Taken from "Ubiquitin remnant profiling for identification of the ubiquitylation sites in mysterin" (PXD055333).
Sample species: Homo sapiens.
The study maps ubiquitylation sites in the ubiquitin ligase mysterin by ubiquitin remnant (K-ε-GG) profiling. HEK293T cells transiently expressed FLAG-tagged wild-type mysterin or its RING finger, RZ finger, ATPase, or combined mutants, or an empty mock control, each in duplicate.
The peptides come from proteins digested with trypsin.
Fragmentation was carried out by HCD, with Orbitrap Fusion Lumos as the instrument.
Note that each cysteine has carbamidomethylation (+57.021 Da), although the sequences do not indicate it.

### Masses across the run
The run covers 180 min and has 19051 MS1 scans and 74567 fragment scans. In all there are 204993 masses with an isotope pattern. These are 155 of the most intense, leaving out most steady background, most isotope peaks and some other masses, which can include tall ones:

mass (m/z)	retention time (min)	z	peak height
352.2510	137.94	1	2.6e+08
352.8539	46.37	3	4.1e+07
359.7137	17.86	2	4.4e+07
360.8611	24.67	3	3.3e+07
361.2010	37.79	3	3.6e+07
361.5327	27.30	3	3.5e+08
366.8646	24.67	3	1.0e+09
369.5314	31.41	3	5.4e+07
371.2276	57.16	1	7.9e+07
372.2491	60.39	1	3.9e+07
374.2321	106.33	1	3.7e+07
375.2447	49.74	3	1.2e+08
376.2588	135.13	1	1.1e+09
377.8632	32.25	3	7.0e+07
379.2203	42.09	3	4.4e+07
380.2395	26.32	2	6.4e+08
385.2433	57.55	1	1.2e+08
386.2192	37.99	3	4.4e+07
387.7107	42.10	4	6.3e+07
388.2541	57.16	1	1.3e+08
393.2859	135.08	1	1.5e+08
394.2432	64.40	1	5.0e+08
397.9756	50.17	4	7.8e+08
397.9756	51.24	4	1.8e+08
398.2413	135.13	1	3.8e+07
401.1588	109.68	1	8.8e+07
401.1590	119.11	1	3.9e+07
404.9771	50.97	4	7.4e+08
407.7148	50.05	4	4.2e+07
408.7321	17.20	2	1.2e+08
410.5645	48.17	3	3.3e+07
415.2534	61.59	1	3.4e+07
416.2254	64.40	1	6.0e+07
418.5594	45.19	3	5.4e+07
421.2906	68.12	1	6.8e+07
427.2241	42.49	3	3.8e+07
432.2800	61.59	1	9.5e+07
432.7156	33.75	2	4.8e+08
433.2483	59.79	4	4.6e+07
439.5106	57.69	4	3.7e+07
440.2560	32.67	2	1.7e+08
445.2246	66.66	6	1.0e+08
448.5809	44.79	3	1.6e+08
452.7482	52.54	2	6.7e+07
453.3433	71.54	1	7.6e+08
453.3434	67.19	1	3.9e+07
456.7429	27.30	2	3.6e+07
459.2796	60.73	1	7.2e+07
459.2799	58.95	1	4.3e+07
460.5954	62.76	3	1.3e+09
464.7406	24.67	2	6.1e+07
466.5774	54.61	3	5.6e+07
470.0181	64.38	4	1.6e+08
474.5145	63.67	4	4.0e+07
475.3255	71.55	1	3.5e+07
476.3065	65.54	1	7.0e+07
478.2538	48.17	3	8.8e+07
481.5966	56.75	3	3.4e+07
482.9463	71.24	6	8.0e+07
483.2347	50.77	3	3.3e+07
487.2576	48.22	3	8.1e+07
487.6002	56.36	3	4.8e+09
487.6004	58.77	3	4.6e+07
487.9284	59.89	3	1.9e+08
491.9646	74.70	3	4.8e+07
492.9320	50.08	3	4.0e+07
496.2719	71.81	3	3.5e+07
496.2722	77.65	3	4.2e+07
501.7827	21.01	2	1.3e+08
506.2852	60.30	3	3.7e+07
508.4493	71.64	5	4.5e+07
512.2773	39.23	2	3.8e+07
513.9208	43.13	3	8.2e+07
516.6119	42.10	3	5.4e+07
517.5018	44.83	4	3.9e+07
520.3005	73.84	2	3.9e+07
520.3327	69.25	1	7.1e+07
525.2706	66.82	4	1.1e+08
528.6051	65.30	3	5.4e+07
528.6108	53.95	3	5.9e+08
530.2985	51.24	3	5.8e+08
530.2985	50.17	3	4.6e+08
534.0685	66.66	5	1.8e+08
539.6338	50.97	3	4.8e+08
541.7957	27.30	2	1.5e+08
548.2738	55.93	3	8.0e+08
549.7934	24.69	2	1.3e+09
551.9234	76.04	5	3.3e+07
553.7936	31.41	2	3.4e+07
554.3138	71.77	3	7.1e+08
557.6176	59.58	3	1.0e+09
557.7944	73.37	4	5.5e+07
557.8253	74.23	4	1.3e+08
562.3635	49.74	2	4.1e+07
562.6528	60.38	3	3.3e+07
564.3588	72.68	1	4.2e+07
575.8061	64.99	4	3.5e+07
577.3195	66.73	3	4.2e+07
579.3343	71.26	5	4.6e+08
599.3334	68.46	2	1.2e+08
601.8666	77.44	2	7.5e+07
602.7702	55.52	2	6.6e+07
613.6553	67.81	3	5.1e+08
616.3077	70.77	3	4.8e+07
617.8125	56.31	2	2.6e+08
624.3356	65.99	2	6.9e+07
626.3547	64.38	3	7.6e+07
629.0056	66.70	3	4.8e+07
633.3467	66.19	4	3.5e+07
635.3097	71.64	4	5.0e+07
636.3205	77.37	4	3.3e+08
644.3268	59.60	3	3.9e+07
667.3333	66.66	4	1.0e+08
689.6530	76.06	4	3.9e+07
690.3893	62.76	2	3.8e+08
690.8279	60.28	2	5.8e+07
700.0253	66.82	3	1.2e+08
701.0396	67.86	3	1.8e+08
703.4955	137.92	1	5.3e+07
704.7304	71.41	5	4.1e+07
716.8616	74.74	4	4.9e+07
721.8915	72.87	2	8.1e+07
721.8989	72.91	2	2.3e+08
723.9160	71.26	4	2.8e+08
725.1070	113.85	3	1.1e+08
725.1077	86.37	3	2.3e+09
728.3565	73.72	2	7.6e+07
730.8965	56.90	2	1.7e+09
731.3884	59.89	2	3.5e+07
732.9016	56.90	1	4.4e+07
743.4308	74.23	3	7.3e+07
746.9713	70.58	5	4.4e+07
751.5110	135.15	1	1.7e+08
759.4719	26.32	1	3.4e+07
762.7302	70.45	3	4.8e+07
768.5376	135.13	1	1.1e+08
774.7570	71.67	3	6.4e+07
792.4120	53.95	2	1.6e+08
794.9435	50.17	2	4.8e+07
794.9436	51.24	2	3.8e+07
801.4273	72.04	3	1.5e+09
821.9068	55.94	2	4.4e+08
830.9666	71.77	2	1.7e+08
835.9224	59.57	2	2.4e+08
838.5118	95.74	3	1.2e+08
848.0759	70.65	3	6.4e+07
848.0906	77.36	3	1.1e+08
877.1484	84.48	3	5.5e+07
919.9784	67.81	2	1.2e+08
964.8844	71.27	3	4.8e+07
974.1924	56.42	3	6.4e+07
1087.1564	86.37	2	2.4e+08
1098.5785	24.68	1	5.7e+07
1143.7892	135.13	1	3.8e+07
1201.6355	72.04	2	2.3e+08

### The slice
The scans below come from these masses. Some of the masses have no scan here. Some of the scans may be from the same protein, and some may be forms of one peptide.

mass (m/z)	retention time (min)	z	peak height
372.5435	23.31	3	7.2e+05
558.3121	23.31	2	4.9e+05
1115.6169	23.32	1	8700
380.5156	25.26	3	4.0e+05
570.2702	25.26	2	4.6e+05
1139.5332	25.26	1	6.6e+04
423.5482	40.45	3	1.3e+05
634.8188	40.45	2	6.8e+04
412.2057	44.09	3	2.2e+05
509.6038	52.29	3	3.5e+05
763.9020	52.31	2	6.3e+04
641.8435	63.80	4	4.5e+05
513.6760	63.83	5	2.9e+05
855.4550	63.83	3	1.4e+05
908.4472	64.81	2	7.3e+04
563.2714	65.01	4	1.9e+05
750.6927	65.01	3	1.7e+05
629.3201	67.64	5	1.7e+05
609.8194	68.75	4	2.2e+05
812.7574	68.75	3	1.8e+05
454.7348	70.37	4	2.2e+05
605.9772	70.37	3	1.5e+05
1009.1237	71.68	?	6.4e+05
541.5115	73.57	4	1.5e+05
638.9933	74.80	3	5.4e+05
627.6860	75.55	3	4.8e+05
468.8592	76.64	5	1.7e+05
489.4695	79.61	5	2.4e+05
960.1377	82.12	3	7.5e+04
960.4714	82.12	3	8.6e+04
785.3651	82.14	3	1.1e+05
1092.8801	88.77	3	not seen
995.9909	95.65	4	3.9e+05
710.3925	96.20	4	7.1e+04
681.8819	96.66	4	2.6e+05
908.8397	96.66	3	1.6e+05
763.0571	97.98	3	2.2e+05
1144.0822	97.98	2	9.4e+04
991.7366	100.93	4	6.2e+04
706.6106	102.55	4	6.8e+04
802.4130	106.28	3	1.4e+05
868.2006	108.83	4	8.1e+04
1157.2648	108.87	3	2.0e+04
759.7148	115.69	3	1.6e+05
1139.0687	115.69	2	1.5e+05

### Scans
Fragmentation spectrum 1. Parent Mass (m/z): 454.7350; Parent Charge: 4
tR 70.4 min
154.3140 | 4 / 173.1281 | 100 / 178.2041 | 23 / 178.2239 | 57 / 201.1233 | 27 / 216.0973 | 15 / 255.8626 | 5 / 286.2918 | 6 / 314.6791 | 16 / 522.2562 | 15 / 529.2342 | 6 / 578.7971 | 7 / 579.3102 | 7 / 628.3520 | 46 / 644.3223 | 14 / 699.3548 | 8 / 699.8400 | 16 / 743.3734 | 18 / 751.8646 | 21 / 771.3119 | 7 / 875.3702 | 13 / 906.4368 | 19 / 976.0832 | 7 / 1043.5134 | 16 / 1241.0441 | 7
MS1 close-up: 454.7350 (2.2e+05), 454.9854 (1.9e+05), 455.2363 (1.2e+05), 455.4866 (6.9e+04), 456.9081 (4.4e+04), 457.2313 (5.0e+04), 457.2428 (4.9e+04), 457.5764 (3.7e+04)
Proposed peptide: SLLSQMLHYDPNK[+114.0429]R
Match confidence: 99%
From: Cyclin-dependent kinase 2 (CDK2, P24941)
Peak labels:
173.1281 → a2
201.1233 → b2
216.0973 → internal SQ
314.6791 → y4++
522.2562 → y7++
578.7971 → y8++
628.3520 → y4
644.3223 → y9++
699.8400 → y10-NH3++
743.3734 → y5
751.8646 → y11++
906.4368 → y6
1043.5134 → y7

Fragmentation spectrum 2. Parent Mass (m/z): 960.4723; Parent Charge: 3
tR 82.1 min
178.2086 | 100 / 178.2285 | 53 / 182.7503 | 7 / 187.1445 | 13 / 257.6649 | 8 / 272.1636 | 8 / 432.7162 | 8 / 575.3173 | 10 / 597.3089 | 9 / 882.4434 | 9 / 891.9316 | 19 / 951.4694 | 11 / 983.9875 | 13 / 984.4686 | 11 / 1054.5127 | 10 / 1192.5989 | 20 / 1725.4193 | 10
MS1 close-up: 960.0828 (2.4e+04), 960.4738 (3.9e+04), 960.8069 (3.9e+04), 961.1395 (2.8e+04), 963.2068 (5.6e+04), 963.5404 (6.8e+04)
Proposed peptide: TLGTPDEVVWPGVTSM[+15.9949]PDYK[+114.0429]PSFPK selected as M+1
Match confidence: 45%
Competing matches: TLGTPDEVVWPGVTSM[+15.9949]PDYKPSFPK[+114.0429] selected as M+1 (prob. 5%); TLGTPDEVVWP[+15.9949]GVTSMPDYK[+114.0429]PSFPK selected as M+1 (prob. 5%)
Positional isomers that this scan does not fully resolve.
From: Cyclin-dependent kinase 2 (CDK2, P24941), if the peptide is right
Peak labels for the first candidate:
187.1445 → a2
272.1636 → b3
575.3173 → y5
983.9875 → y16++
1192.5989 → y9

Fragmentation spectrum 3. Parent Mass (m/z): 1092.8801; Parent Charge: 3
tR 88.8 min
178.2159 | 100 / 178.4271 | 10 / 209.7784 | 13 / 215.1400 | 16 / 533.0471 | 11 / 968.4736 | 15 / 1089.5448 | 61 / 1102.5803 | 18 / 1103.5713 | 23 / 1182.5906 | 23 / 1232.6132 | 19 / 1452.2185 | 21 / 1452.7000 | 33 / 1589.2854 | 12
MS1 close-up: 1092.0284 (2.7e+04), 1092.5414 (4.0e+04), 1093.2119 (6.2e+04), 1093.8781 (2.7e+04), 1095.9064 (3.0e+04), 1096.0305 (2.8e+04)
Proposed peptide: TLGTPDEVVWPGVTSMPDYKPSFPK[+114.0429]WAR selected as M+1
Match confidence: 55%
From: Cyclin-dependent kinase 2 (CDK2, P24941), if the peptide is right
Peak labels:
215.1400 → b2
1089.5448 → y18++
1102.5803 → y8
1182.5906 → y19++
1452.2185 → y24++

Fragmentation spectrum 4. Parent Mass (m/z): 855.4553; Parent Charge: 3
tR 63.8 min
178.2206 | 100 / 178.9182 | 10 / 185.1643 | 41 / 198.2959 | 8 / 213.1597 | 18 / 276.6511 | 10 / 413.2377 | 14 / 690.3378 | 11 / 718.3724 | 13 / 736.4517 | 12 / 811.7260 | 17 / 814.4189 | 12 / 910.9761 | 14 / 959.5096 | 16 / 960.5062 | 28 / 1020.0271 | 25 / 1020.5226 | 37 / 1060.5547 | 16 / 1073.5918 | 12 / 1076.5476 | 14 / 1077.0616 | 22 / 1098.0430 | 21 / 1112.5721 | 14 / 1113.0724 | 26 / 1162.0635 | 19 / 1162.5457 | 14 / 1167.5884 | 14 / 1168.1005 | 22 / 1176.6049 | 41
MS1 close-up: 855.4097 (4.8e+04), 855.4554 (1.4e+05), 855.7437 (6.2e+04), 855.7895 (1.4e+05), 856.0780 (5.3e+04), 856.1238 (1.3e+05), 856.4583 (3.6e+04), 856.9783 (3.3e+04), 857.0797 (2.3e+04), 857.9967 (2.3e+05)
Proposed peptide: LVEALCAEHQINLIK[+114.0429]VDDNKK
Match confidence: 85%
From: Small ribosomal subunit protein eS12 (RPS12, P25398)
Peak labels:
185.1643 → a2
213.1597 → b2
413.2377 → b4
718.3724 → y6
960.5062 → y7
1020.0271 → y16++
1020.5226 → y16++ isotope
1073.5918 → y8
1076.5476 → y17++
1167.5884 → y19-H2O++
1168.1005 → y19-NH3++
1176.6049 → y19++

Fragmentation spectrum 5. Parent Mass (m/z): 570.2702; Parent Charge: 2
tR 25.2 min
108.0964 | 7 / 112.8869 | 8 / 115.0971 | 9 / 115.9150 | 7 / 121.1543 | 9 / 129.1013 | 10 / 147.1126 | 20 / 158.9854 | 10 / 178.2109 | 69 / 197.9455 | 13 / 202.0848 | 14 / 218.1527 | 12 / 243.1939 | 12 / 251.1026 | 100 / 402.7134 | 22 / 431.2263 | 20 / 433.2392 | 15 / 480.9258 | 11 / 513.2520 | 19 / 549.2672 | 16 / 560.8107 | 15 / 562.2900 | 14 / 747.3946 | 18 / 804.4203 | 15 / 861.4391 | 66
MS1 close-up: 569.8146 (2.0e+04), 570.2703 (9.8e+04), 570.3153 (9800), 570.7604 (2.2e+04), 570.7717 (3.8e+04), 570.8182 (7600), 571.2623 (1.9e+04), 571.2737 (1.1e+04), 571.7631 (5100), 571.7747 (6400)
Proposed peptide: DYGK[+114.0429]ESQAK
Match confidence: 99%
From: Small ribosomal subunit protein eS12 (RPS12, P25398)
Peak labels:
129.1013 → y1-H2O
147.1126 → y1
218.1527 → y2
251.1026 → a2
402.7134 → y6++
431.2263 → y7++
433.2392 → y4
562.2900 → y5
804.4203 → y6
861.4391 → y7

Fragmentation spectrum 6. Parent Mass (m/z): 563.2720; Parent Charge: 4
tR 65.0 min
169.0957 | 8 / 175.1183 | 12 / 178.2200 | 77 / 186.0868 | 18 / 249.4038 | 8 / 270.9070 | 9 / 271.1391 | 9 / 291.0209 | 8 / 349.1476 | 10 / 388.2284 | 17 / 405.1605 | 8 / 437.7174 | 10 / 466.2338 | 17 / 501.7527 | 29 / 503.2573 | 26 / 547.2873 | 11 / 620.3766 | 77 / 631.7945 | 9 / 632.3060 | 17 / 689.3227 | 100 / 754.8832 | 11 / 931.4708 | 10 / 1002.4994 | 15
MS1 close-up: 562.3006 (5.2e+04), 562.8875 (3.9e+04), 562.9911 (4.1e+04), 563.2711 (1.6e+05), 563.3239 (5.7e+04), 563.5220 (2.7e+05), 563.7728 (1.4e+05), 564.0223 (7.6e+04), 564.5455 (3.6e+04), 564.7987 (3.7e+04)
Proposed peptide: NGDLDEVKDYVAK[+114.0429]GEDVNR
Match confidence: 90%
From: Myotrophin (MTPN, P58546)
Peak labels:
175.1183 → y1
388.2284 → y3
466.2338 → y7++
501.7527 → y8++
503.2573 → y4
632.3060 → y5
689.3227 → y6
931.4708 → y7
1002.4994 → y8

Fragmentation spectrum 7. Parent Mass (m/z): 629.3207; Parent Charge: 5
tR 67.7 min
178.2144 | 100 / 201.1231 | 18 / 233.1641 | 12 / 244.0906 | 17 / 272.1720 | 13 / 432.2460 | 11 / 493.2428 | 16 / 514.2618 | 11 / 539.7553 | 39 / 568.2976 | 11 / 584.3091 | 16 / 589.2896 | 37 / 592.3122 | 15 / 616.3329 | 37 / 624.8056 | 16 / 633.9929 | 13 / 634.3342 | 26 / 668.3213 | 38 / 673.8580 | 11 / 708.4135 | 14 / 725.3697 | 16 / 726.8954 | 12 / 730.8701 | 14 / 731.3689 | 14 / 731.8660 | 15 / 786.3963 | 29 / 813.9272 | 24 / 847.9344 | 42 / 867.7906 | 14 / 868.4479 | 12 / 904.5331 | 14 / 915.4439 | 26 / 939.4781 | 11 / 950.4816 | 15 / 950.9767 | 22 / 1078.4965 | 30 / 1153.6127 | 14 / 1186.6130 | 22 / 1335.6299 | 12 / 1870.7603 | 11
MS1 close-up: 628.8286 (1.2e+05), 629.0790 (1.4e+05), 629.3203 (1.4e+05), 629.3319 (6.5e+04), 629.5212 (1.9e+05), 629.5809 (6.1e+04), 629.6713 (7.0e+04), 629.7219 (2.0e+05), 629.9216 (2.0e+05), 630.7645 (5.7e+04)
Proposed peptide: GADINAPDK[+114.0429]HHITPLLSAVYEGHVSCVK
Match confidence: 90%
From: Myotrophin (MTPN, P58546)
Peak labels:
201.1231 → internal LS
244.0906 → b3
493.2428 → y4
539.7553 → y9++
589.2896 → y10++
592.3122 → y5
624.8056 → y11++
668.3213 → y12++
786.3963 → y7
847.9344 → b15++
867.7906 → y22+++
915.4439 → y8
939.4781 → b17-NH3++
1078.4965 → y9
1186.6130 → y20-NH3++
1335.6299 → y12

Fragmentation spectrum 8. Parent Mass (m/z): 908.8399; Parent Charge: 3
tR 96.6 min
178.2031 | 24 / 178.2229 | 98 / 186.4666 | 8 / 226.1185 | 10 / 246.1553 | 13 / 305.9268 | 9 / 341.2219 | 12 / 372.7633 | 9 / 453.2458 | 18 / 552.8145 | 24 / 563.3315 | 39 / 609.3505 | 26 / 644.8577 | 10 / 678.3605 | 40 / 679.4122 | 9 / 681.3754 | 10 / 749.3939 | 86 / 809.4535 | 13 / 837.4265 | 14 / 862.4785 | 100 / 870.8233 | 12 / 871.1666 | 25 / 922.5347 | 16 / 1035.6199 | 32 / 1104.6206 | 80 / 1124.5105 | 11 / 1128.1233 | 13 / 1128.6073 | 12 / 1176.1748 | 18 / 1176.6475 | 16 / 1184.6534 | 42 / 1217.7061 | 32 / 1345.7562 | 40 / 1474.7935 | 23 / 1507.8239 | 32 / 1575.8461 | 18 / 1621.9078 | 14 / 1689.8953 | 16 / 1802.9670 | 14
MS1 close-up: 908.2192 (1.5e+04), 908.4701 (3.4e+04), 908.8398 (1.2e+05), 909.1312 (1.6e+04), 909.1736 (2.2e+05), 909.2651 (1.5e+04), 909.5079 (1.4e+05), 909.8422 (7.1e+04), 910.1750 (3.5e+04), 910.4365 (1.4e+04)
Proposed peptide: DLKPQNLLINTEGAIK[+114.0429]LADFGLAR
Match confidence: 99%
From: Cyclin-dependent kinase 2 (CDK2, P24941)
Peak labels:
226.1185 → internal PQ
246.1553 → y2
453.2458 → internal PQNL
552.8145 → y9++
563.3315 → y5
609.3505 → y10++
678.3605 → y6
679.4122 → internal PQNLLI
681.3754 → b12-H2O++
749.3939 → y7
809.4535 → b7
862.4785 → y8
922.5347 → b8
1035.6199 → b9
1104.6206 → y9
1184.6534 → y21++
1217.7061 → y10
1345.7562 → y12
1474.7935 → y13
1507.8239 → b14
1575.8461 → y14
1689.8953 → y15
1802.9670 → y16

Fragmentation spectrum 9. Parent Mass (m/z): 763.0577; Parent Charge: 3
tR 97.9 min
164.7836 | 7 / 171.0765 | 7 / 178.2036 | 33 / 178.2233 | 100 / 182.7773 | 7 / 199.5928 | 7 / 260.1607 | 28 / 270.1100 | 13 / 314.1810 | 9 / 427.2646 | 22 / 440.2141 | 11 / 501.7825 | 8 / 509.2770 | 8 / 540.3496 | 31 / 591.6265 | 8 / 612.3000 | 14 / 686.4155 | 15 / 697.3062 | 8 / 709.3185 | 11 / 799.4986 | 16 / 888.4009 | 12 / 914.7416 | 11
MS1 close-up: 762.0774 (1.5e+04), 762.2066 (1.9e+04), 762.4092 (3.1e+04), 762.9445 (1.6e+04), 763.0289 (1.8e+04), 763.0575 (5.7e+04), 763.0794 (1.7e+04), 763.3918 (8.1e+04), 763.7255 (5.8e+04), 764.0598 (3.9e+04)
Proposed peptide: GPDGLTAFEATDNQAIK[+114.0429]ALLQ
Match confidence: 90%
From: Myotrophin (MTPN, P58546)
Peak labels:
260.1607 → y2
270.1100 → b3
427.2646 → y7-NH3++
440.2141 → b5
540.3496 → internal IK[+114.0429]AL
612.3000 → b7
686.4155 → y5
799.4986 → y6
888.4009 → b9

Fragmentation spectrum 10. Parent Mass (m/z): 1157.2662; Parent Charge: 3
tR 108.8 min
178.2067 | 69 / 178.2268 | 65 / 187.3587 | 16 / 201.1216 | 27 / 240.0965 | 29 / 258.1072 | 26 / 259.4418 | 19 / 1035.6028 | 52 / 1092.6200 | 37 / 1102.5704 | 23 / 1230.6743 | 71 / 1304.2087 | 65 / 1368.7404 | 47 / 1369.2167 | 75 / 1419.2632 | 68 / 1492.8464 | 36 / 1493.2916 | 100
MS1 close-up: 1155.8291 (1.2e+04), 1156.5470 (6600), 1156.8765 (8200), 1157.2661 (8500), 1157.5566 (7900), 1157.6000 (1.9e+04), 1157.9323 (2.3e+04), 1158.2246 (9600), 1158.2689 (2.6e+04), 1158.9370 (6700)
Proposed peptide: DIEQFTEFFENPAFRPDGLK[+114.0429]LYPTLVIR
Match confidence: 60%
From: Elongator complex protein 3 (ELP3, Q9H9T3), if the peptide is right
Peak labels:
201.1216 → a2
240.0965 → internal EQ-H2O
258.1072 → internal EQ
1035.6028 → y17++
1092.6200 → y18++
1230.6743 → y20++
1304.2087 → y21++
1368.7404 → y22++
1419.2632 → y23++

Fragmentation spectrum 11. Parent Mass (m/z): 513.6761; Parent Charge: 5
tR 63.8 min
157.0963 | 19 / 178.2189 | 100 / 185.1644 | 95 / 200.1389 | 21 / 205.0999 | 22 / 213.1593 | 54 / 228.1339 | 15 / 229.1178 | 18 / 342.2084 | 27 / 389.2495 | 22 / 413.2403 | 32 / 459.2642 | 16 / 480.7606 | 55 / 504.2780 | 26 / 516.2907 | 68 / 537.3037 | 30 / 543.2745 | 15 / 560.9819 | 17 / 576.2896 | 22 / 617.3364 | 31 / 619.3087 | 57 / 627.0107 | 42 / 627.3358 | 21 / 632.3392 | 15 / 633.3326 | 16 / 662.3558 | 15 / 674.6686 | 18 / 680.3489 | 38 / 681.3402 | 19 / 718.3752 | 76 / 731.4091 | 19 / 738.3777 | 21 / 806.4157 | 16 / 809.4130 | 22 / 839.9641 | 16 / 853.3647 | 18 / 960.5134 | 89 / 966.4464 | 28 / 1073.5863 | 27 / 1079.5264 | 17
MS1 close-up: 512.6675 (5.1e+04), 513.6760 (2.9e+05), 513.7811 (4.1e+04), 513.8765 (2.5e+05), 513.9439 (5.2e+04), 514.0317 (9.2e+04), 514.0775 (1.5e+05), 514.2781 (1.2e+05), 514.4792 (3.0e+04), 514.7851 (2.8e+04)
The same neutral mass as scan 4, at another charge and at about the same time. Shared peaks include scan 4's b2, b4, y6, y7 and y8.
Proposed peptide: LVEALCAEHQINLIK[+114.0429]VDDNKK
Match confidence: 99%
From: Small ribosomal subunit protein eS12 (RPS12, P25398)
Peak labels:
185.1644 → a2
200.1389 → internal IN-CO
213.1593 → b2
228.1339 → internal IN
229.1178 → internal VE
342.2084 → b3
389.2495 → y3
413.2403 → b4
480.7606 → y7++
504.2780 → y4
537.3037 → y8++
576.2896 → b10++
619.3087 → y5
627.0107 → y15+++
680.3489 → y16+++
681.3402 → b12-NH3++
718.3752 → y6
839.9641 → y13++
960.5134 → y7
1073.5863 → y8

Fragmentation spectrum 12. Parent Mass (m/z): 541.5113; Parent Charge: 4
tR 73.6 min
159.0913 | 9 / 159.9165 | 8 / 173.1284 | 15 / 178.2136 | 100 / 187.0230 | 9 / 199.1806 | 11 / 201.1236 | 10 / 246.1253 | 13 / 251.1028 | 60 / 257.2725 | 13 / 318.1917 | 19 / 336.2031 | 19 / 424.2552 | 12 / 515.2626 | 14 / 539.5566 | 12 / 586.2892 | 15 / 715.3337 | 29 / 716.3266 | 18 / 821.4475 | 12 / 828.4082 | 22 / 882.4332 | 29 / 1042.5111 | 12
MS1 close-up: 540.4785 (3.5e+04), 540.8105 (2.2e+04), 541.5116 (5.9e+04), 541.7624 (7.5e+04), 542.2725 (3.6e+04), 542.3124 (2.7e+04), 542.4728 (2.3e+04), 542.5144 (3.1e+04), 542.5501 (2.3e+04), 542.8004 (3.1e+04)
Proposed peptide: DYGK[+114.0429]ESQAKDVIEEYFK
Match confidence: 50%
Competing matches: DYGKESQAK[+114.0429]DVIEEYFK (prob. 40%)
Positional isomers that this scan does not fully resolve.
From: Small ribosomal subunit protein eS12 (RPS12, P25398)
Peak labels for the first candidate:
251.1028 → a2
586.2892 → y4
715.3337 → y5
828.4082 → y6
1042.5111 → y8

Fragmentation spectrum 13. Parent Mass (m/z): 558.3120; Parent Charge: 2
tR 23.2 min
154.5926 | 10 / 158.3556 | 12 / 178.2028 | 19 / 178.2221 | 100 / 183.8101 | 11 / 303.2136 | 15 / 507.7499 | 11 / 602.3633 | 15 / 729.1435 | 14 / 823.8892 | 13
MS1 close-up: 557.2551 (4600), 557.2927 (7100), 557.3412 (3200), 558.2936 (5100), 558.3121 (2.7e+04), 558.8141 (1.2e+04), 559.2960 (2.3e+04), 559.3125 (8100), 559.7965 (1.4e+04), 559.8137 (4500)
Proposed peptide: EAAK[+114.0429]ALDKR
Match confidence: 90%
From: Small ribosomal subunit protein eS12 (RPS12, P25398)
Peak labels:
303.2136 → y2
602.3633 → y5

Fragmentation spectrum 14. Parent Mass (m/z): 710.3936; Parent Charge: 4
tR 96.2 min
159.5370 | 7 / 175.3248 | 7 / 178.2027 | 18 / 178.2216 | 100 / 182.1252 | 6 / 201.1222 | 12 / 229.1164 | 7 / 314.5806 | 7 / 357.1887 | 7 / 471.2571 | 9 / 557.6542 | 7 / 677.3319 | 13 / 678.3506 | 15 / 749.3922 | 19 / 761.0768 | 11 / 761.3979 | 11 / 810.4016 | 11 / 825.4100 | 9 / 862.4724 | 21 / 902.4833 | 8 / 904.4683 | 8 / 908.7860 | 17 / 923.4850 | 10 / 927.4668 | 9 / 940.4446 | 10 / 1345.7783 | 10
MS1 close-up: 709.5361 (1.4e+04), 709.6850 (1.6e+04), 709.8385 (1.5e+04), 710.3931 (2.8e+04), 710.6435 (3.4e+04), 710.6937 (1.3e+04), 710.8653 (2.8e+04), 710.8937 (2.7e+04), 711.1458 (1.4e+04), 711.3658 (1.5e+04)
Proposed peptide: DLK[+114.0429]PQNLLINTEGAIK[+114.0429]LADFGLAR
Match confidence: 40%
From: Cyclin-dependent kinase 2 (CDK2, P24941), if the peptide is right
Peak labels:
201.1222 → a2
229.1164 → b2
471.2571 → b3
678.3506 → y6
749.3922 → y7
810.4016 → b6
862.4724 → y8
923.4850 → b7

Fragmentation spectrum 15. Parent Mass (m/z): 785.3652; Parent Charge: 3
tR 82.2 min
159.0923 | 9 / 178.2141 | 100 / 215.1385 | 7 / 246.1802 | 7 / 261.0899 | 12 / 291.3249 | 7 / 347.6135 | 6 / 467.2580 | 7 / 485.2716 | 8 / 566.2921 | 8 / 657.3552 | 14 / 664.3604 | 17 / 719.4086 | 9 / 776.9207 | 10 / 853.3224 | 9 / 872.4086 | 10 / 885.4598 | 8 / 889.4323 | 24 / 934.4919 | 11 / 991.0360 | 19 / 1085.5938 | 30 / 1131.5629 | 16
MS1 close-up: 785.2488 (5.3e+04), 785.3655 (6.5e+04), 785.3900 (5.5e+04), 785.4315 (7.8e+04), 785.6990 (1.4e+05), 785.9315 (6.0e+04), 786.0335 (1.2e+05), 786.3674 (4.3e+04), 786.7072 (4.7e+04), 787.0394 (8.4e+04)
Proposed peptide: [+42.0106]-CDKEFMWALK[+114.0429]NGDLDEVK
Match confidence: 60%
From: Myotrophin (MTPN, P58546), if the peptide is right
Peak labels:
159.0923 → immonium W
246.1802 → y2
566.2921 → y9++
853.3224 → b6
872.4086 → y8-NH3
889.4323 → y8
1131.5629 → y9

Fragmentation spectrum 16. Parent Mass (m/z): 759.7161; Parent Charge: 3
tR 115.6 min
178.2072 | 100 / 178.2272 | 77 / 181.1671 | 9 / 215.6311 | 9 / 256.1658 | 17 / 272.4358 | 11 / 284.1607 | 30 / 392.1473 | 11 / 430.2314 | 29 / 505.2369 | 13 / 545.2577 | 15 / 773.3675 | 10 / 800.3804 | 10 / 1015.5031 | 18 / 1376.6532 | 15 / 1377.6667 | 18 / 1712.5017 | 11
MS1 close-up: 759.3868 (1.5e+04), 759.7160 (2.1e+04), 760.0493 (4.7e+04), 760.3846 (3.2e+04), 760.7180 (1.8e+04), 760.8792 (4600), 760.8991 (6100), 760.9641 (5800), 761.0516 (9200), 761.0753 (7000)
Proposed peptide: [+42.0106]-AGILFEDIFDVK[+114.0429]DIDPEGK
Match confidence: 90%
From: DNA-directed RNA polymerases I, II, and III subunit RPABC3 (POLR2H, P52434)
Peak labels:
256.1658 → a3
284.1607 → b3
392.1473 → internal FED
430.2314 → y4
545.2577 → y5
773.3675 → y7
1015.5031 → y8
1376.6532 → y11
1377.6667 → y11 isotope

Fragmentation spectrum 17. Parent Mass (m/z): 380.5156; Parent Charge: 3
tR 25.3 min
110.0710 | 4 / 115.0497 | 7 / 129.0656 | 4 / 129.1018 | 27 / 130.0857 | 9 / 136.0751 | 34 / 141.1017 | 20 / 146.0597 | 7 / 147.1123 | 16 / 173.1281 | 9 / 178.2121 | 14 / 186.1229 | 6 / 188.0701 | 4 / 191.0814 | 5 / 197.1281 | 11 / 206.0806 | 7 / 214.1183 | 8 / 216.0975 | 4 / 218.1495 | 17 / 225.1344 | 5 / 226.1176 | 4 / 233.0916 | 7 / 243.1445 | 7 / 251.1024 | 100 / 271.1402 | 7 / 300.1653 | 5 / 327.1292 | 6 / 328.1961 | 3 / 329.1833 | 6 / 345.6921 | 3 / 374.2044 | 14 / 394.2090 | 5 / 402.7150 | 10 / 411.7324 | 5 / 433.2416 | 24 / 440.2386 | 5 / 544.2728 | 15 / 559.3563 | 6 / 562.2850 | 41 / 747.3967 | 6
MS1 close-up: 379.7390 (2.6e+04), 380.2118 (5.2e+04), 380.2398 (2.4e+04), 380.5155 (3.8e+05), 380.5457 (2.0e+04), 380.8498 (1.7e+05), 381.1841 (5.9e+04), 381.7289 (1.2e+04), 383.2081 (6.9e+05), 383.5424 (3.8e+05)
The same neutral mass as scan 5, at another charge and at about the same time. Recurring here: scan 5's y1, y2, y4, y5 and y6++.
Proposed peptide: DYGK[+114.0429]ESQAK
Match confidence: 99%
From: Small ribosomal subunit protein eS12 (RPS12, P25398)
Peak labels:
129.1018 → y1-H2O
130.0857 → y1-NH3
136.0751 → immonium Y
147.1123 → y1
216.0975 → internal SQ
218.1495 → y2
251.1024 → a2
300.1653 → internal GK[+114.0429]
328.1961 → y3-H2O
329.1833 → y3-NH3
402.7150 → y6++
433.2416 → y4
544.2728 → y5-H2O
562.2850 → y5

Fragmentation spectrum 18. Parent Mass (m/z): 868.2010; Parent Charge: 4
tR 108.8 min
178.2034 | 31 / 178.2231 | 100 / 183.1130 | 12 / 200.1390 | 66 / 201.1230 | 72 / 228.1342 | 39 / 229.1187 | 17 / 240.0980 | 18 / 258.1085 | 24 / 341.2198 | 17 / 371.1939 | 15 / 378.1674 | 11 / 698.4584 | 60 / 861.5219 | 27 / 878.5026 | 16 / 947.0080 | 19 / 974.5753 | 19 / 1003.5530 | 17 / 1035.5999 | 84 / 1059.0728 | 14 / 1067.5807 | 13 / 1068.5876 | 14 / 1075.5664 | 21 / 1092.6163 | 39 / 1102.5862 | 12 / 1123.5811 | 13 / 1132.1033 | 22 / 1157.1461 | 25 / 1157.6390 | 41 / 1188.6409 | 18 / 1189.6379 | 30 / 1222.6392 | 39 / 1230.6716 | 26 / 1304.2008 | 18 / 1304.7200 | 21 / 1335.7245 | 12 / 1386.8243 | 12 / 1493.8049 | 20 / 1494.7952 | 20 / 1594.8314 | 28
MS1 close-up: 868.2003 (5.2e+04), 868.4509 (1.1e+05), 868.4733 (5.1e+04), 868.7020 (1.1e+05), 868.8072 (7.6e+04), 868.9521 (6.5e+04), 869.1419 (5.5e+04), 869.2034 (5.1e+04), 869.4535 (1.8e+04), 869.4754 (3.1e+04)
Proposed peptide: DIEQFTEFFENPAFRPDGLK[+114.0429]LYPTLVIR
Match confidence: 90%
From: Elongator complex protein 3 (ELP3, Q9H9T3)
Peak labels:
201.1230 → a2
229.1187 → b2
341.2198 → y6-NH3++
371.1939 → internal IEQ
378.1674 → internal FTE
698.4584 → y6
861.5219 → y7
1035.5999 → y17++
1092.6163 → y18++
1157.1461 → y19++
1157.6390 → y19++ isotope
1230.6716 → y20++
1304.2008 → y21++
1386.8243 → y11

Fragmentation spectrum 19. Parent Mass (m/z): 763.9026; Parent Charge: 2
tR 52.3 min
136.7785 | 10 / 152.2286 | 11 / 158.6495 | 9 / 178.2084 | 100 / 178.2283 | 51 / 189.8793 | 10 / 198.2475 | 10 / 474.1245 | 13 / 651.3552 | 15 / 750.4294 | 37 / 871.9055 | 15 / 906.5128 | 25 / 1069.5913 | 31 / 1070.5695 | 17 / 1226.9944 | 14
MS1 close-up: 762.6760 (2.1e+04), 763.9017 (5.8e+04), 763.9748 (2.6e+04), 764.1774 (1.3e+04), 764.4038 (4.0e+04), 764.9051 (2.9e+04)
Proposed peptide: IGEGTYGVVYK[+114.0429]AR
Match confidence: 90%
From: Cyclin-dependent kinase 2 (CDK2, P24941)
Peak labels:
651.3552 → y4
750.4294 → y5
906.5128 → y7
1069.5913 → y8

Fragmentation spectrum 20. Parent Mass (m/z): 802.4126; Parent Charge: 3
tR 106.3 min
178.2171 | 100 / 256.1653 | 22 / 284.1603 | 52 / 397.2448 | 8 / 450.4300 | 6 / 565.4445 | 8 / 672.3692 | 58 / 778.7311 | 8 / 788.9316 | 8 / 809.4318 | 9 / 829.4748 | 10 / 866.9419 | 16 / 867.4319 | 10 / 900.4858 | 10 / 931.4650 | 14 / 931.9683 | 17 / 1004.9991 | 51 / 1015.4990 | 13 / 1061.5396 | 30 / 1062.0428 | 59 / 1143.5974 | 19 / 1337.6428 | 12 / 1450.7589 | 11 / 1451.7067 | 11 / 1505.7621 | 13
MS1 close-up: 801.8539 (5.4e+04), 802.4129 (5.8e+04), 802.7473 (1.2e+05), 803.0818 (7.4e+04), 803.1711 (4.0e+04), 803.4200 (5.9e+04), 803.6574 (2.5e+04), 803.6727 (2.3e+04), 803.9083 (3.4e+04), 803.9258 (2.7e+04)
Proposed peptide: [+42.0106]-AGILFEDIFDVKDIDPEGK[+114.0429]K
Match confidence: 85%
From: DNA-directed RNA polymerases I, II, and III subunit RPABC3 (POLR2H, P52434)
Peak labels:
256.1653 → a3
284.1603 → b3
397.2448 → b4
672.3692 → y5
809.4318 → y13++
866.9419 → y14++
867.4319 → b15++
900.4858 → y7
931.4650 → y15++
931.9683 → y15++ isotope
1004.9991 → y16++
1015.4990 → y8
1061.5396 → y17++
1062.0428 → y17++ isotope
1143.5974 → y9
1505.7621 → b13

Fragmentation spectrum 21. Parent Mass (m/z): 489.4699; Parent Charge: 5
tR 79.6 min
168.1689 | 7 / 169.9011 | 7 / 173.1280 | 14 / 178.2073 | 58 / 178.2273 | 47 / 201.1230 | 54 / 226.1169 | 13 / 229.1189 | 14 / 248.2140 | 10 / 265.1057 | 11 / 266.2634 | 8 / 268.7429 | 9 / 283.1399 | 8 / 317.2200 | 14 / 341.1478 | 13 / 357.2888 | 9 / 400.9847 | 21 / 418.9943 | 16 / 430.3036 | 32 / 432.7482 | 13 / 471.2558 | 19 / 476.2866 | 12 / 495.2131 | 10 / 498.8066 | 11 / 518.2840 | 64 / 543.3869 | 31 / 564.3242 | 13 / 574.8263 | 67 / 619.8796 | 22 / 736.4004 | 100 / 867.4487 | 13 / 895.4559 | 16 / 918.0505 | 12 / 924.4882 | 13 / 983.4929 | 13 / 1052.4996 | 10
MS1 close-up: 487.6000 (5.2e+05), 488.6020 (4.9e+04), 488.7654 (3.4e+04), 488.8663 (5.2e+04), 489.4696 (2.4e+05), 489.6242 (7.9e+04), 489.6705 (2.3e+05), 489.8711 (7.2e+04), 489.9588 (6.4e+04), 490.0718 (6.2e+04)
Proposed peptide: LSSSIIHEIDSILGNKPYSK[+114.0429]K
Match confidence: 50%
Competing matches: LSSSIIHEIDSILGNKPYSKK[+114.0429] (prob. 40%)
Positional isomers that this scan does not fully resolve.
From: Voltage-gated potassium channel subunit beta-2 (KCNAB2, Q13303)
Peak labels for the first candidate:
173.1280 → a2
201.1230 → b2
229.1189 → internal ID
432.7482 → y6++
476.2866 → y3
518.2840 → y8++
574.8263 → y9++
736.4004 → y5
867.4487 → b8

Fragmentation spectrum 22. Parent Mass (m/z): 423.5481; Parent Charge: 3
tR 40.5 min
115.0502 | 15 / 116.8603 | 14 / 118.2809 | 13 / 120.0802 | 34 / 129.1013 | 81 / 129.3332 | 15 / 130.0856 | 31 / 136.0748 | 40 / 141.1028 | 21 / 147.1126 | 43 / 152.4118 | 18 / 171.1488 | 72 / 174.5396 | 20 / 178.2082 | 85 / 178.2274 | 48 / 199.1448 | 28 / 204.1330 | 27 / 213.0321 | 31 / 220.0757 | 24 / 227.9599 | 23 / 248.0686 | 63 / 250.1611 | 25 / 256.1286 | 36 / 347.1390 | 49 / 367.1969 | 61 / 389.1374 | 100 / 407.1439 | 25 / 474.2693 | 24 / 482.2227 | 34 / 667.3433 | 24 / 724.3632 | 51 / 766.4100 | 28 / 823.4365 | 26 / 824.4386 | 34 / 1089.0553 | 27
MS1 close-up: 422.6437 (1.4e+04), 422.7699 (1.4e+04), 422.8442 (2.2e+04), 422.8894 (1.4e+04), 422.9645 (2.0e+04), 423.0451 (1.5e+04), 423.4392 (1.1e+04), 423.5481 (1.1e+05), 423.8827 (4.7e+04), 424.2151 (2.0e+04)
Proposed peptide: SCVVVK[+114.0429]DYGK
Match confidence: 99%
From: Small ribosomal subunit protein eS12 (RPS12, P25398)
Peak labels:
129.1013 → y1-H2O
130.0856 → y1-NH3
136.0748 → immonium Y
147.1126 → y1
204.1330 → y2
220.0757 → a2
248.0686 → b2
347.1390 → b3
367.1969 → y3
482.2227 → y4
724.3632 → y5
823.4365 → y6

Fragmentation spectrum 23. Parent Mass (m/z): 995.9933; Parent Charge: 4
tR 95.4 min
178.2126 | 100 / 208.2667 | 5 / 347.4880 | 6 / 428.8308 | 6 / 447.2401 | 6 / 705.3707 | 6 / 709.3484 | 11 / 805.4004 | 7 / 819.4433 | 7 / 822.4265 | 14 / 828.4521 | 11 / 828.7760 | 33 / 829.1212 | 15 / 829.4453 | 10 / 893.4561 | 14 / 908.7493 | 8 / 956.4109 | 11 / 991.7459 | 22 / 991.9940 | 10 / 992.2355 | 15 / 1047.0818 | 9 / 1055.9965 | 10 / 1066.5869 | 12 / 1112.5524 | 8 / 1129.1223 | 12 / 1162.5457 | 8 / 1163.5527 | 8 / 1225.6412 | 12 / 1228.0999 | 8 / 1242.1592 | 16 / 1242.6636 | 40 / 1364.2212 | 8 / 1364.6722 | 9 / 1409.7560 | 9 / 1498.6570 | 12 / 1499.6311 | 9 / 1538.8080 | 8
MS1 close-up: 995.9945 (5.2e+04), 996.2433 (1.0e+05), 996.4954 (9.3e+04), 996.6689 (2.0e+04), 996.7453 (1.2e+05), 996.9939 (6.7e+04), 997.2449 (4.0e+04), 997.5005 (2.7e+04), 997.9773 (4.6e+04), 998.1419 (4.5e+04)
Proposed peptide: QAHLCVLASNCDEPMYVK[+114.0429]LVEALCAEHQINLIK
Match confidence: 90%
From: Small ribosomal subunit protein eS12 (RPS12, P25398)
Peak labels:
447.2401 → b8++
705.3707 → y12++
709.3484 → b6
805.4004 → b7-NH3
819.4433 → y14++
822.4265 → b7
828.4521 → y20+++
893.4561 → b8
991.7459 → prec-NH3++++
991.9940 → prec-NH3++++ isotope
1163.5527 → b19-H2O++
1225.6412 → y10
1242.1592 → y20++
1242.6636 → y20++ isotope
1364.2212 → y22++
1409.7560 → y12
1498.6570 → b13
1538.8080 → y13

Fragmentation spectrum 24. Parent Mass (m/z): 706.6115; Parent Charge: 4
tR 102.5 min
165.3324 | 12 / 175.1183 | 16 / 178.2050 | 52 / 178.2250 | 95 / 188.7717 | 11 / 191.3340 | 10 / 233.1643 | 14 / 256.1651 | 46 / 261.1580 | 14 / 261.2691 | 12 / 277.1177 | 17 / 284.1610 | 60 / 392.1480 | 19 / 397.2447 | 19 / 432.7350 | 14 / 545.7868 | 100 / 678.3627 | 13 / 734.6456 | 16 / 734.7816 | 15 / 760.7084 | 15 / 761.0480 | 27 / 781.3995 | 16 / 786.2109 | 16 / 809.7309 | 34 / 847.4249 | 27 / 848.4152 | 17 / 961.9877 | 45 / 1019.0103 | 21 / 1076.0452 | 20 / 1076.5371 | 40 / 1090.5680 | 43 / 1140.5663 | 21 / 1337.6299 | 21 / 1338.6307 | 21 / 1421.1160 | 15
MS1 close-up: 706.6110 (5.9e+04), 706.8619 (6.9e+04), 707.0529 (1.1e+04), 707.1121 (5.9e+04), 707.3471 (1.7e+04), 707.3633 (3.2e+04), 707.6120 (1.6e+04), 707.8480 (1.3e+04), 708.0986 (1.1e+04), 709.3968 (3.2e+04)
Against scan 20, the neutral mass is about 418.20 Da heavier. Recurring here: scan 20's b3 and b4. Shifted by that mass, divided by the ion's charge: scan 20's y5 to 1090.5680 (y8 here), y14++ to 1076.0452 (y17++ here), y15++ to 1140.5663 (y18++ here).
Proposed peptide: [+42.0106]-AGILFEDIFDVKDIDPEGK[+114.0429]KFDR
Match confidence: 55%
Competing matches: [+42.0106]-AGILFEDIFDVKDIDPEGKK[+114.0429]FDR (prob. 35%)
Positional isomers that this scan does not fully resolve.
From: DNA-directed RNA polymerases I, II, and III subunit RPABC3 (POLR2H, P52434)
Peak labels for the first candidate:
175.1183 → y1
233.1643 → internal LF-CO
256.1651 → a3
261.1580 → internal LF
277.1177 → internal FE
284.1610 → b3
392.1480 → internal FED
397.2447 → b4
432.7350 → y6++
545.7868 → y8++
760.7084 → y18+++
761.0480 → y18+++ isotope
781.3995 → y12++
809.7309 → y19+++
847.4249 → y20+++
961.9877 → y15++
1076.0452 → y17++
1090.5680 → y8
1140.5663 → y18++

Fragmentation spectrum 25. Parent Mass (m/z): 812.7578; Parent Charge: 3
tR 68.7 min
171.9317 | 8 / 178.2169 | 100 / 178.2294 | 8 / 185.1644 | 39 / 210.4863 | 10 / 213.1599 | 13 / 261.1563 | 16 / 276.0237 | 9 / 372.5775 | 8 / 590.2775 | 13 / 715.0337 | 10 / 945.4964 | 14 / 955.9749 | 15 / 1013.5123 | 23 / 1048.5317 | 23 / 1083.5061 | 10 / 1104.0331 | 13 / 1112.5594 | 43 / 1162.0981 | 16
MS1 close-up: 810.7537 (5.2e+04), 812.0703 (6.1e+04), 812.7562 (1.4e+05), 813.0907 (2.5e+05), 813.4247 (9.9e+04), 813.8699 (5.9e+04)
Compared with scan 4, the neutral mass is about 128.09 Da lighter. The peaks in common include scan 4's b2. Moved by the same mass, divided by the ion's charge: scan 4's y6 to 590.2775 (y5 here), y8 to 945.4964 (y7 here), y16++ to 955.9749 (y15++ here), y19++ to 1112.5594 (y18++ here).
Proposed peptide: LVEALCAEHQINLIK[+114.0429]VDDNK
Match confidence: 90%
From: Small ribosomal subunit protein eS12 (RPS12, P25398)
Peak labels:
185.1644 → a2
213.1599 → b2
261.1563 → y2
590.2775 → y5
945.4964 → y7
955.9749 → y15++
1104.0331 → y18-NH3++
1112.5594 → y18++
1162.0981 → y19++

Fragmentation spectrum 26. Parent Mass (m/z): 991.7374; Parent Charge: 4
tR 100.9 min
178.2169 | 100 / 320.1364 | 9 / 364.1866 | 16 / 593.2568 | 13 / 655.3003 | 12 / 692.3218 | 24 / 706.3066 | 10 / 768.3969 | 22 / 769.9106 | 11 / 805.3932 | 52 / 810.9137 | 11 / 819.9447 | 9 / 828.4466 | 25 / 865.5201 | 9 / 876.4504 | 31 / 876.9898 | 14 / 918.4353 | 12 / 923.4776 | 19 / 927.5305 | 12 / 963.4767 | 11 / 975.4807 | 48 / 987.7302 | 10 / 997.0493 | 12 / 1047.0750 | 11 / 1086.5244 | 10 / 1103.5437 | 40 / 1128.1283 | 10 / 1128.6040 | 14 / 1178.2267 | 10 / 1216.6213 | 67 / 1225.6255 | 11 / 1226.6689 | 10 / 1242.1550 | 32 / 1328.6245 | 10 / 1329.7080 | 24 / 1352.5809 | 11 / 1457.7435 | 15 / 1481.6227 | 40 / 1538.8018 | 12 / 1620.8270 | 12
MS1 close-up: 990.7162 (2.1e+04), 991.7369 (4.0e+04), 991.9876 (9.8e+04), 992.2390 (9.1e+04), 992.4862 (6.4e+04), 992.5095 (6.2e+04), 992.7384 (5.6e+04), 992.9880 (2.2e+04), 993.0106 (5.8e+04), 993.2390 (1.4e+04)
Against scan 23, this peptide measures about 17.02 Da lighter. Shared peaks include scan 23's y10, y13, y20++ and y20+++. Moved by the same mass: that scan's b6 to 692.3218, b7 to 805.3932, b8 to 876.4504, b13 to 1481.6227.
Proposed peptide: [-17.0265]-QAHLCVLASNCDEPMYVK[+114.0429]LVEALCAEHQINLIK
Match confidence: 90%
From: Small ribosomal subunit protein eS12 (RPS12, P25398)
Peak labels:
320.1364 → b3
593.2568 → b5
692.3218 → b6
769.9106 → y13++
805.3932 → b7
810.9137 → y14-NH3++
828.4466 → y20+++
865.5201 → y7
876.4504 → b8
963.4767 → b9
997.0493 → y16++
1128.1283 → y18++
1225.6255 → y10
1242.1550 → y20++
1352.5809 → b12
1481.6227 → b13
1538.8018 → y13
1620.8270 → y14-NH3
Likely co-fragmented peptide: SYLYQILQGIVFCHSR (2+, m/z 992.51): b3 364.1866, b6 768.3969, y8 975.4807, y9 1103.5437, y11 1329.7080

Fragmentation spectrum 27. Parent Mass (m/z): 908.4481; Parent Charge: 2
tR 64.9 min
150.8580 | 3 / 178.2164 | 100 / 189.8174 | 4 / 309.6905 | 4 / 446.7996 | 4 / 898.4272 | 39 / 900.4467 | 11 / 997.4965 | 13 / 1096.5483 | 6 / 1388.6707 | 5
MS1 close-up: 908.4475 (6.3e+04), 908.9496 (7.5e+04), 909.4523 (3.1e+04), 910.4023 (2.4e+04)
Proposed peptide: QDFSK[+114.0429]VVPPLDEDGR
Match confidence: 60%
From: Cyclin-dependent kinase 2 (CDK2, P24941), if the peptide is right
Peak labels:
898.4272 → y8
900.4467 → b7-H2O
997.4965 → y9
1096.5483 → y10

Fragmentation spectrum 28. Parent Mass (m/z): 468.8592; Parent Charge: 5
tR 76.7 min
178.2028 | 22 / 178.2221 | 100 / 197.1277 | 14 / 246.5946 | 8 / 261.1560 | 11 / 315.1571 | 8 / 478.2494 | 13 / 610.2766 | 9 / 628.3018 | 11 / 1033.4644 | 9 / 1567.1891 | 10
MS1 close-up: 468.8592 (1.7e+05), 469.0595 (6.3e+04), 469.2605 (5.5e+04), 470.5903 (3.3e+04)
Proposed peptide: ELNHPNIVK[+114.0429]LLDVIHTENK
Match confidence: 60%
From: Cyclin-dependent kinase 2 (CDK2, P24941), if the peptide is right
Peak labels:
261.1560 → y2
478.2494 → y8++
628.3018 → y5

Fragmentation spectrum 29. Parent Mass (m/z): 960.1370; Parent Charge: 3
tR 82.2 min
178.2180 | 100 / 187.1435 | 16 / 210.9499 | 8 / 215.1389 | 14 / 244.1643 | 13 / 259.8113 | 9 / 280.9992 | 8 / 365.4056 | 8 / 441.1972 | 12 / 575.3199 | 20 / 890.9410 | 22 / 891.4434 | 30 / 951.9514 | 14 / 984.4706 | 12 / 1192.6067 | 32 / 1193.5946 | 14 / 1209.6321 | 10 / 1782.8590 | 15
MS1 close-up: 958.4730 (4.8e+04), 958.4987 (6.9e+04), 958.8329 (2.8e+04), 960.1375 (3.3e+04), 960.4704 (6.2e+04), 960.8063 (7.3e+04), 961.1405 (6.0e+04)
Proposed peptide: TLGTPDEVVWPGVTSM[+15.9949]PDYK[+114.0429]PSFPK
Match confidence: 60%
From: Cyclin-dependent kinase 2 (CDK2, P24941), if the peptide is right
Peak labels:
187.1435 → a2
215.1389 → b2
244.1643 → y2
441.1972 → internal PDEV
575.3199 → y5
890.9410 → y15++
891.4434 → y15++ isotope
1192.6067 → y9

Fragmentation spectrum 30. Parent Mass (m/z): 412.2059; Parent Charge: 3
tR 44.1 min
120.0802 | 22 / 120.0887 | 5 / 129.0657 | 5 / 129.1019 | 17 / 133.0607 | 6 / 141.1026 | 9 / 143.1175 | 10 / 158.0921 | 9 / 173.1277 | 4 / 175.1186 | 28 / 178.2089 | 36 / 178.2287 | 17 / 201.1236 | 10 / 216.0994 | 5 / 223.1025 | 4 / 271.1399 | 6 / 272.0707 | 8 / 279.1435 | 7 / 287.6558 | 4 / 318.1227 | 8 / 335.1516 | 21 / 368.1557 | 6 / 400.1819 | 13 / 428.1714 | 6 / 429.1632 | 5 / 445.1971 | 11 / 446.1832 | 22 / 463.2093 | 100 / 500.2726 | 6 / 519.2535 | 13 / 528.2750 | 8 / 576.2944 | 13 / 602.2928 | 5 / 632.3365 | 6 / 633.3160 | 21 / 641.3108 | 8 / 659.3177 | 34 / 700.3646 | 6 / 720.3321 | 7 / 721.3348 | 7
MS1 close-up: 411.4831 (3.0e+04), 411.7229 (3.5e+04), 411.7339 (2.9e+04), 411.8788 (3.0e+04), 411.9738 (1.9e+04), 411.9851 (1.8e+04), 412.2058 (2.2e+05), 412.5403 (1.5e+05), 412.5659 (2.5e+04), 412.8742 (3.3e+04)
Proposed peptide: MK[+114.0429]DLGIQCR
Match confidence: 99%
From: Elongator complex protein 3 (ELP3, Q9H9T3)
Peak labels:
158.0921 → y1-NH3
175.1186 → y1
318.1227 → y2-NH3
335.1516 → y2
445.1971 → y3-H2O
446.1832 → y3-NH3
463.2093 → y3
528.2750 → internal K[+114.0429]DLG
576.2944 → y4
602.2928 → b4
633.3160 → y5
641.3108 → b5-H2O
659.3177 → b5

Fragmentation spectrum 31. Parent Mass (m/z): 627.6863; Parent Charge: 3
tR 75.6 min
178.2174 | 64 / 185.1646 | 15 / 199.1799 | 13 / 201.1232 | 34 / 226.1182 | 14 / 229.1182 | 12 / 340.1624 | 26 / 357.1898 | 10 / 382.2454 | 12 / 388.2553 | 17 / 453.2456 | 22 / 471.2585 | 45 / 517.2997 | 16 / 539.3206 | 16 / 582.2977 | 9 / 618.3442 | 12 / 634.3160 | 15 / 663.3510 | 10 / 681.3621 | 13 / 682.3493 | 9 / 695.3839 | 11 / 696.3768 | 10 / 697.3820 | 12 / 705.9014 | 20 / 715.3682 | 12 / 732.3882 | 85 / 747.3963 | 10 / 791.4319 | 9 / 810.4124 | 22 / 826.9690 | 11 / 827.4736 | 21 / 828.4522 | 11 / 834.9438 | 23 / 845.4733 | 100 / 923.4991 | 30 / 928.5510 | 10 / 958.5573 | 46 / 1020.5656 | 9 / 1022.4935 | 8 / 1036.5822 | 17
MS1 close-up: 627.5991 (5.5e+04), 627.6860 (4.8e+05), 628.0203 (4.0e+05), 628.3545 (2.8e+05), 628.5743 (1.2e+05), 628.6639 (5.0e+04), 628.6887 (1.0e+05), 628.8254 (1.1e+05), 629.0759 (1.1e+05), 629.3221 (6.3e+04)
Proposed peptide: DLK[+114.0429]PQNLLINTEGAIK
Match confidence: 99%
From: Cyclin-dependent kinase 2 (CDK2, P24941)
Peak labels:
201.1232 → a2
226.1182 → internal PQ
229.1182 → b2
340.1624 → internal PQN
388.2553 → y4
453.2456 → b3-H2O
471.2585 → b3
517.2997 → y5
582.2977 → internal K[+114.0429]PQN
618.3442 → y6
696.3768 → b5
697.3820 → y13-NH3++
705.9014 → y13++
715.3682 → y7-NH3
732.3882 → y7
747.3963 → b12++
810.4124 → b6
826.9690 → y14++
827.4736 → y8-H2O
828.4522 → y8-NH3
845.4733 → y8
923.4991 → b7
958.5573 → y9
1036.5822 → b8

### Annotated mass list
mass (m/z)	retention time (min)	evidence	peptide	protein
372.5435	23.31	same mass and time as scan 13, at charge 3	EAAK[+114.0429]ALDKR	RPS12
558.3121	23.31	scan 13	EAAK[+114.0429]ALDKR	RPS12
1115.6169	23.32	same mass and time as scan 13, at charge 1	EAAK[+114.0429]ALDKR	RPS12
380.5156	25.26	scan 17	DYGK[+114.0429]ESQAK	RPS12
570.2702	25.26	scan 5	DYGK[+114.0429]ESQAK	RPS12
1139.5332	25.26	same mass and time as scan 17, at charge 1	DYGK[+114.0429]ESQAK	RPS12
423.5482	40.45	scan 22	SCVVVK[+114.0429]DYGK	RPS12
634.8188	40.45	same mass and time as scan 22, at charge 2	SCVVVK[+114.0429]DYGK	RPS12
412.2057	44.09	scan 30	MK[+114.0429]DLGIQCR	ELP3
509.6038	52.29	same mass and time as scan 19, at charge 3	IGEGTYGVVYK[+114.0429]AR	CDK2
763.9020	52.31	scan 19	IGEGTYGVVYK[+114.0429]AR	CDK2
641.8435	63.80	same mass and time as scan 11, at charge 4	LVEALCAEHQINLIK[+114.0429]VDDNKK	RPS12
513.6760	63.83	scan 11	LVEALCAEHQINLIK[+114.0429]VDDNKK	RPS12
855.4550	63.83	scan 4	LVEALCAEHQINLIK[+114.0429]VDDNKK	RPS12
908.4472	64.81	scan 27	QDFSK[+114.0429]VVPPLDEDGR (uncertain)	CDK2, if the peptide is right
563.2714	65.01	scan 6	NGDLDEVKDYVAK[+114.0429]GEDVNR	MTPN
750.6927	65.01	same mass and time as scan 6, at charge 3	NGDLDEVKDYVAK[+114.0429]GEDVNR	MTPN
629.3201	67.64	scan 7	GADINAPDK[+114.0429]HHITPLLSAVYEGHVSCVK	MTPN
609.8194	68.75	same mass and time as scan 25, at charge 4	LVEALCAEHQINLIK[+114.0429]VDDNK	RPS12
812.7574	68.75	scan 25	LVEALCAEHQINLIK[+114.0429]VDDNK	RPS12
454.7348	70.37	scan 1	SLLSQMLHYDPNK[+114.0429]R	CDK2
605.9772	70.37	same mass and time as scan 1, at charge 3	SLLSQMLHYDPNK[+114.0429]R	CDK2
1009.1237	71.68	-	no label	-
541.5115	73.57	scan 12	DYGK[+114.0429]ESQAKDVIEEYFK (site uncertain)	RPS12
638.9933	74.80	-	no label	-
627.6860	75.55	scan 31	DLK[+114.0429]PQNLLINTEGAIK	CDK2
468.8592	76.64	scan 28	ELNHPNIVK[+114.0429]LLDVIHTENK (uncertain)	CDK2, if the peptide is right
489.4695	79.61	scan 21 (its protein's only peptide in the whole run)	LSSSIIHEIDSILGNKPYSK[+114.0429]K (site uncertain)	KCNAB2 (rests on one peptide)
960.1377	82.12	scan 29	TLGTPDEVVWPGVTSM[+15.9949]PDYK[+114.0429]PSFPK (uncertain)	CDK2, if the peptide is right
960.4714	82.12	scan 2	TLGTPDEVVWPGVTSM[+15.9949]PDYK[+114.0429]PSFPK selected as M+1 (only a guess)	CDK2, if the peptide is right
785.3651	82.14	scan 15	[+42.0106]-CDKEFMWALK[+114.0429]NGDLDEVK (uncertain)	MTPN, if the peptide is right
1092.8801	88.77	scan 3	TLGTPDEVVWPGVTSMPDYKPSFPK[+114.0429]WAR selected as M+1 (uncertain)	CDK2, if the peptide is right
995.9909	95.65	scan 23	QAHLCVLASNCDEPMYVK[+114.0429]LVEALCAEHQINLIK	RPS12
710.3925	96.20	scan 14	DLK[+114.0429]PQNLLINTEGAIK[+114.0429]LADFGLAR (only a guess)	CDK2, if the peptide is right
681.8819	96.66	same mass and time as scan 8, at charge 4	DLKPQNLLINTEGAIK[+114.0429]LADFGLAR	CDK2
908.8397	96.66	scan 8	DLKPQNLLINTEGAIK[+114.0429]LADFGLAR	CDK2
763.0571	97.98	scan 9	GPDGLTAFEATDNQAIK[+114.0429]ALLQ	MTPN
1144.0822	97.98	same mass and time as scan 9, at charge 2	GPDGLTAFEATDNQAIK[+114.0429]ALLQ	MTPN
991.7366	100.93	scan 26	[-17.0265]-QAHLCVLASNCDEPMYVK[+114.0429]LVEALCAEHQINLIK	RPS12
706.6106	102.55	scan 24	[+42.0106]-AGILFEDIFDVKDIDPEGK[+114.0429]KFDR (site uncertain)	POLR2H
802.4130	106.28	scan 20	[+42.0106]-AGILFEDIFDVKDIDPEGK[+114.0429]K	POLR2H
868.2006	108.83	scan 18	DIEQFTEFFENPAFRPDGLK[+114.0429]LYPTLVIR	ELP3
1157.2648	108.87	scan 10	DIEQFTEFFENPAFRPDGLK[+114.0429]LYPTLVIR (uncertain)	ELP3, if the peptide is right
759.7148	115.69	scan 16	[+42.0106]-AGILFEDIFDVK[+114.0429]DIDPEGK	POLR2H
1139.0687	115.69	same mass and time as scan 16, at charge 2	[+42.0106]-AGILFEDIFDVK[+114.0429]DIDPEGK	POLR2H

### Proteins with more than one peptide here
- Scans 1, 8, 19 and 31: 4 peptides of Cyclin-dependent kinase 2 (CDK2, P24941). These scans cover residues 10-22, 127-150 and 261-274 of its 298 residues. Scans 2, 3, 14, 27, 28 and 29 may belong here too.
- Scans 4, 5, 11, 12, 13, 17, 22, 23, 25 and 26: 7 peptides of Small ribosomal subunit protein eS12 (RPS12, P25398). These scans cover residues 37-84 and 107-129 of its 132 residues.
- Scans 6, 7 and 9: 3 peptides of Myotrophin (MTPN, P58546). These scans cover residues 12-30, 58-85 and 98-118 of its 118 residues. Scan 15 may belong here too.
- Scans 16, 20 and 24: 3 peptides of DNA-directed RNA polymerases I, II, and III subunit RPABC3 (POLR2H, P52434). These scans cover residues 2-24 of its 150 residues.
- Scans 18 and 30: 2 peptides of Elongator complex protein 3 (ELP3, Q9H9T3). These scans cover residues 297-324 and 391-399 of its 547 residues. Scan 10 may belong here too.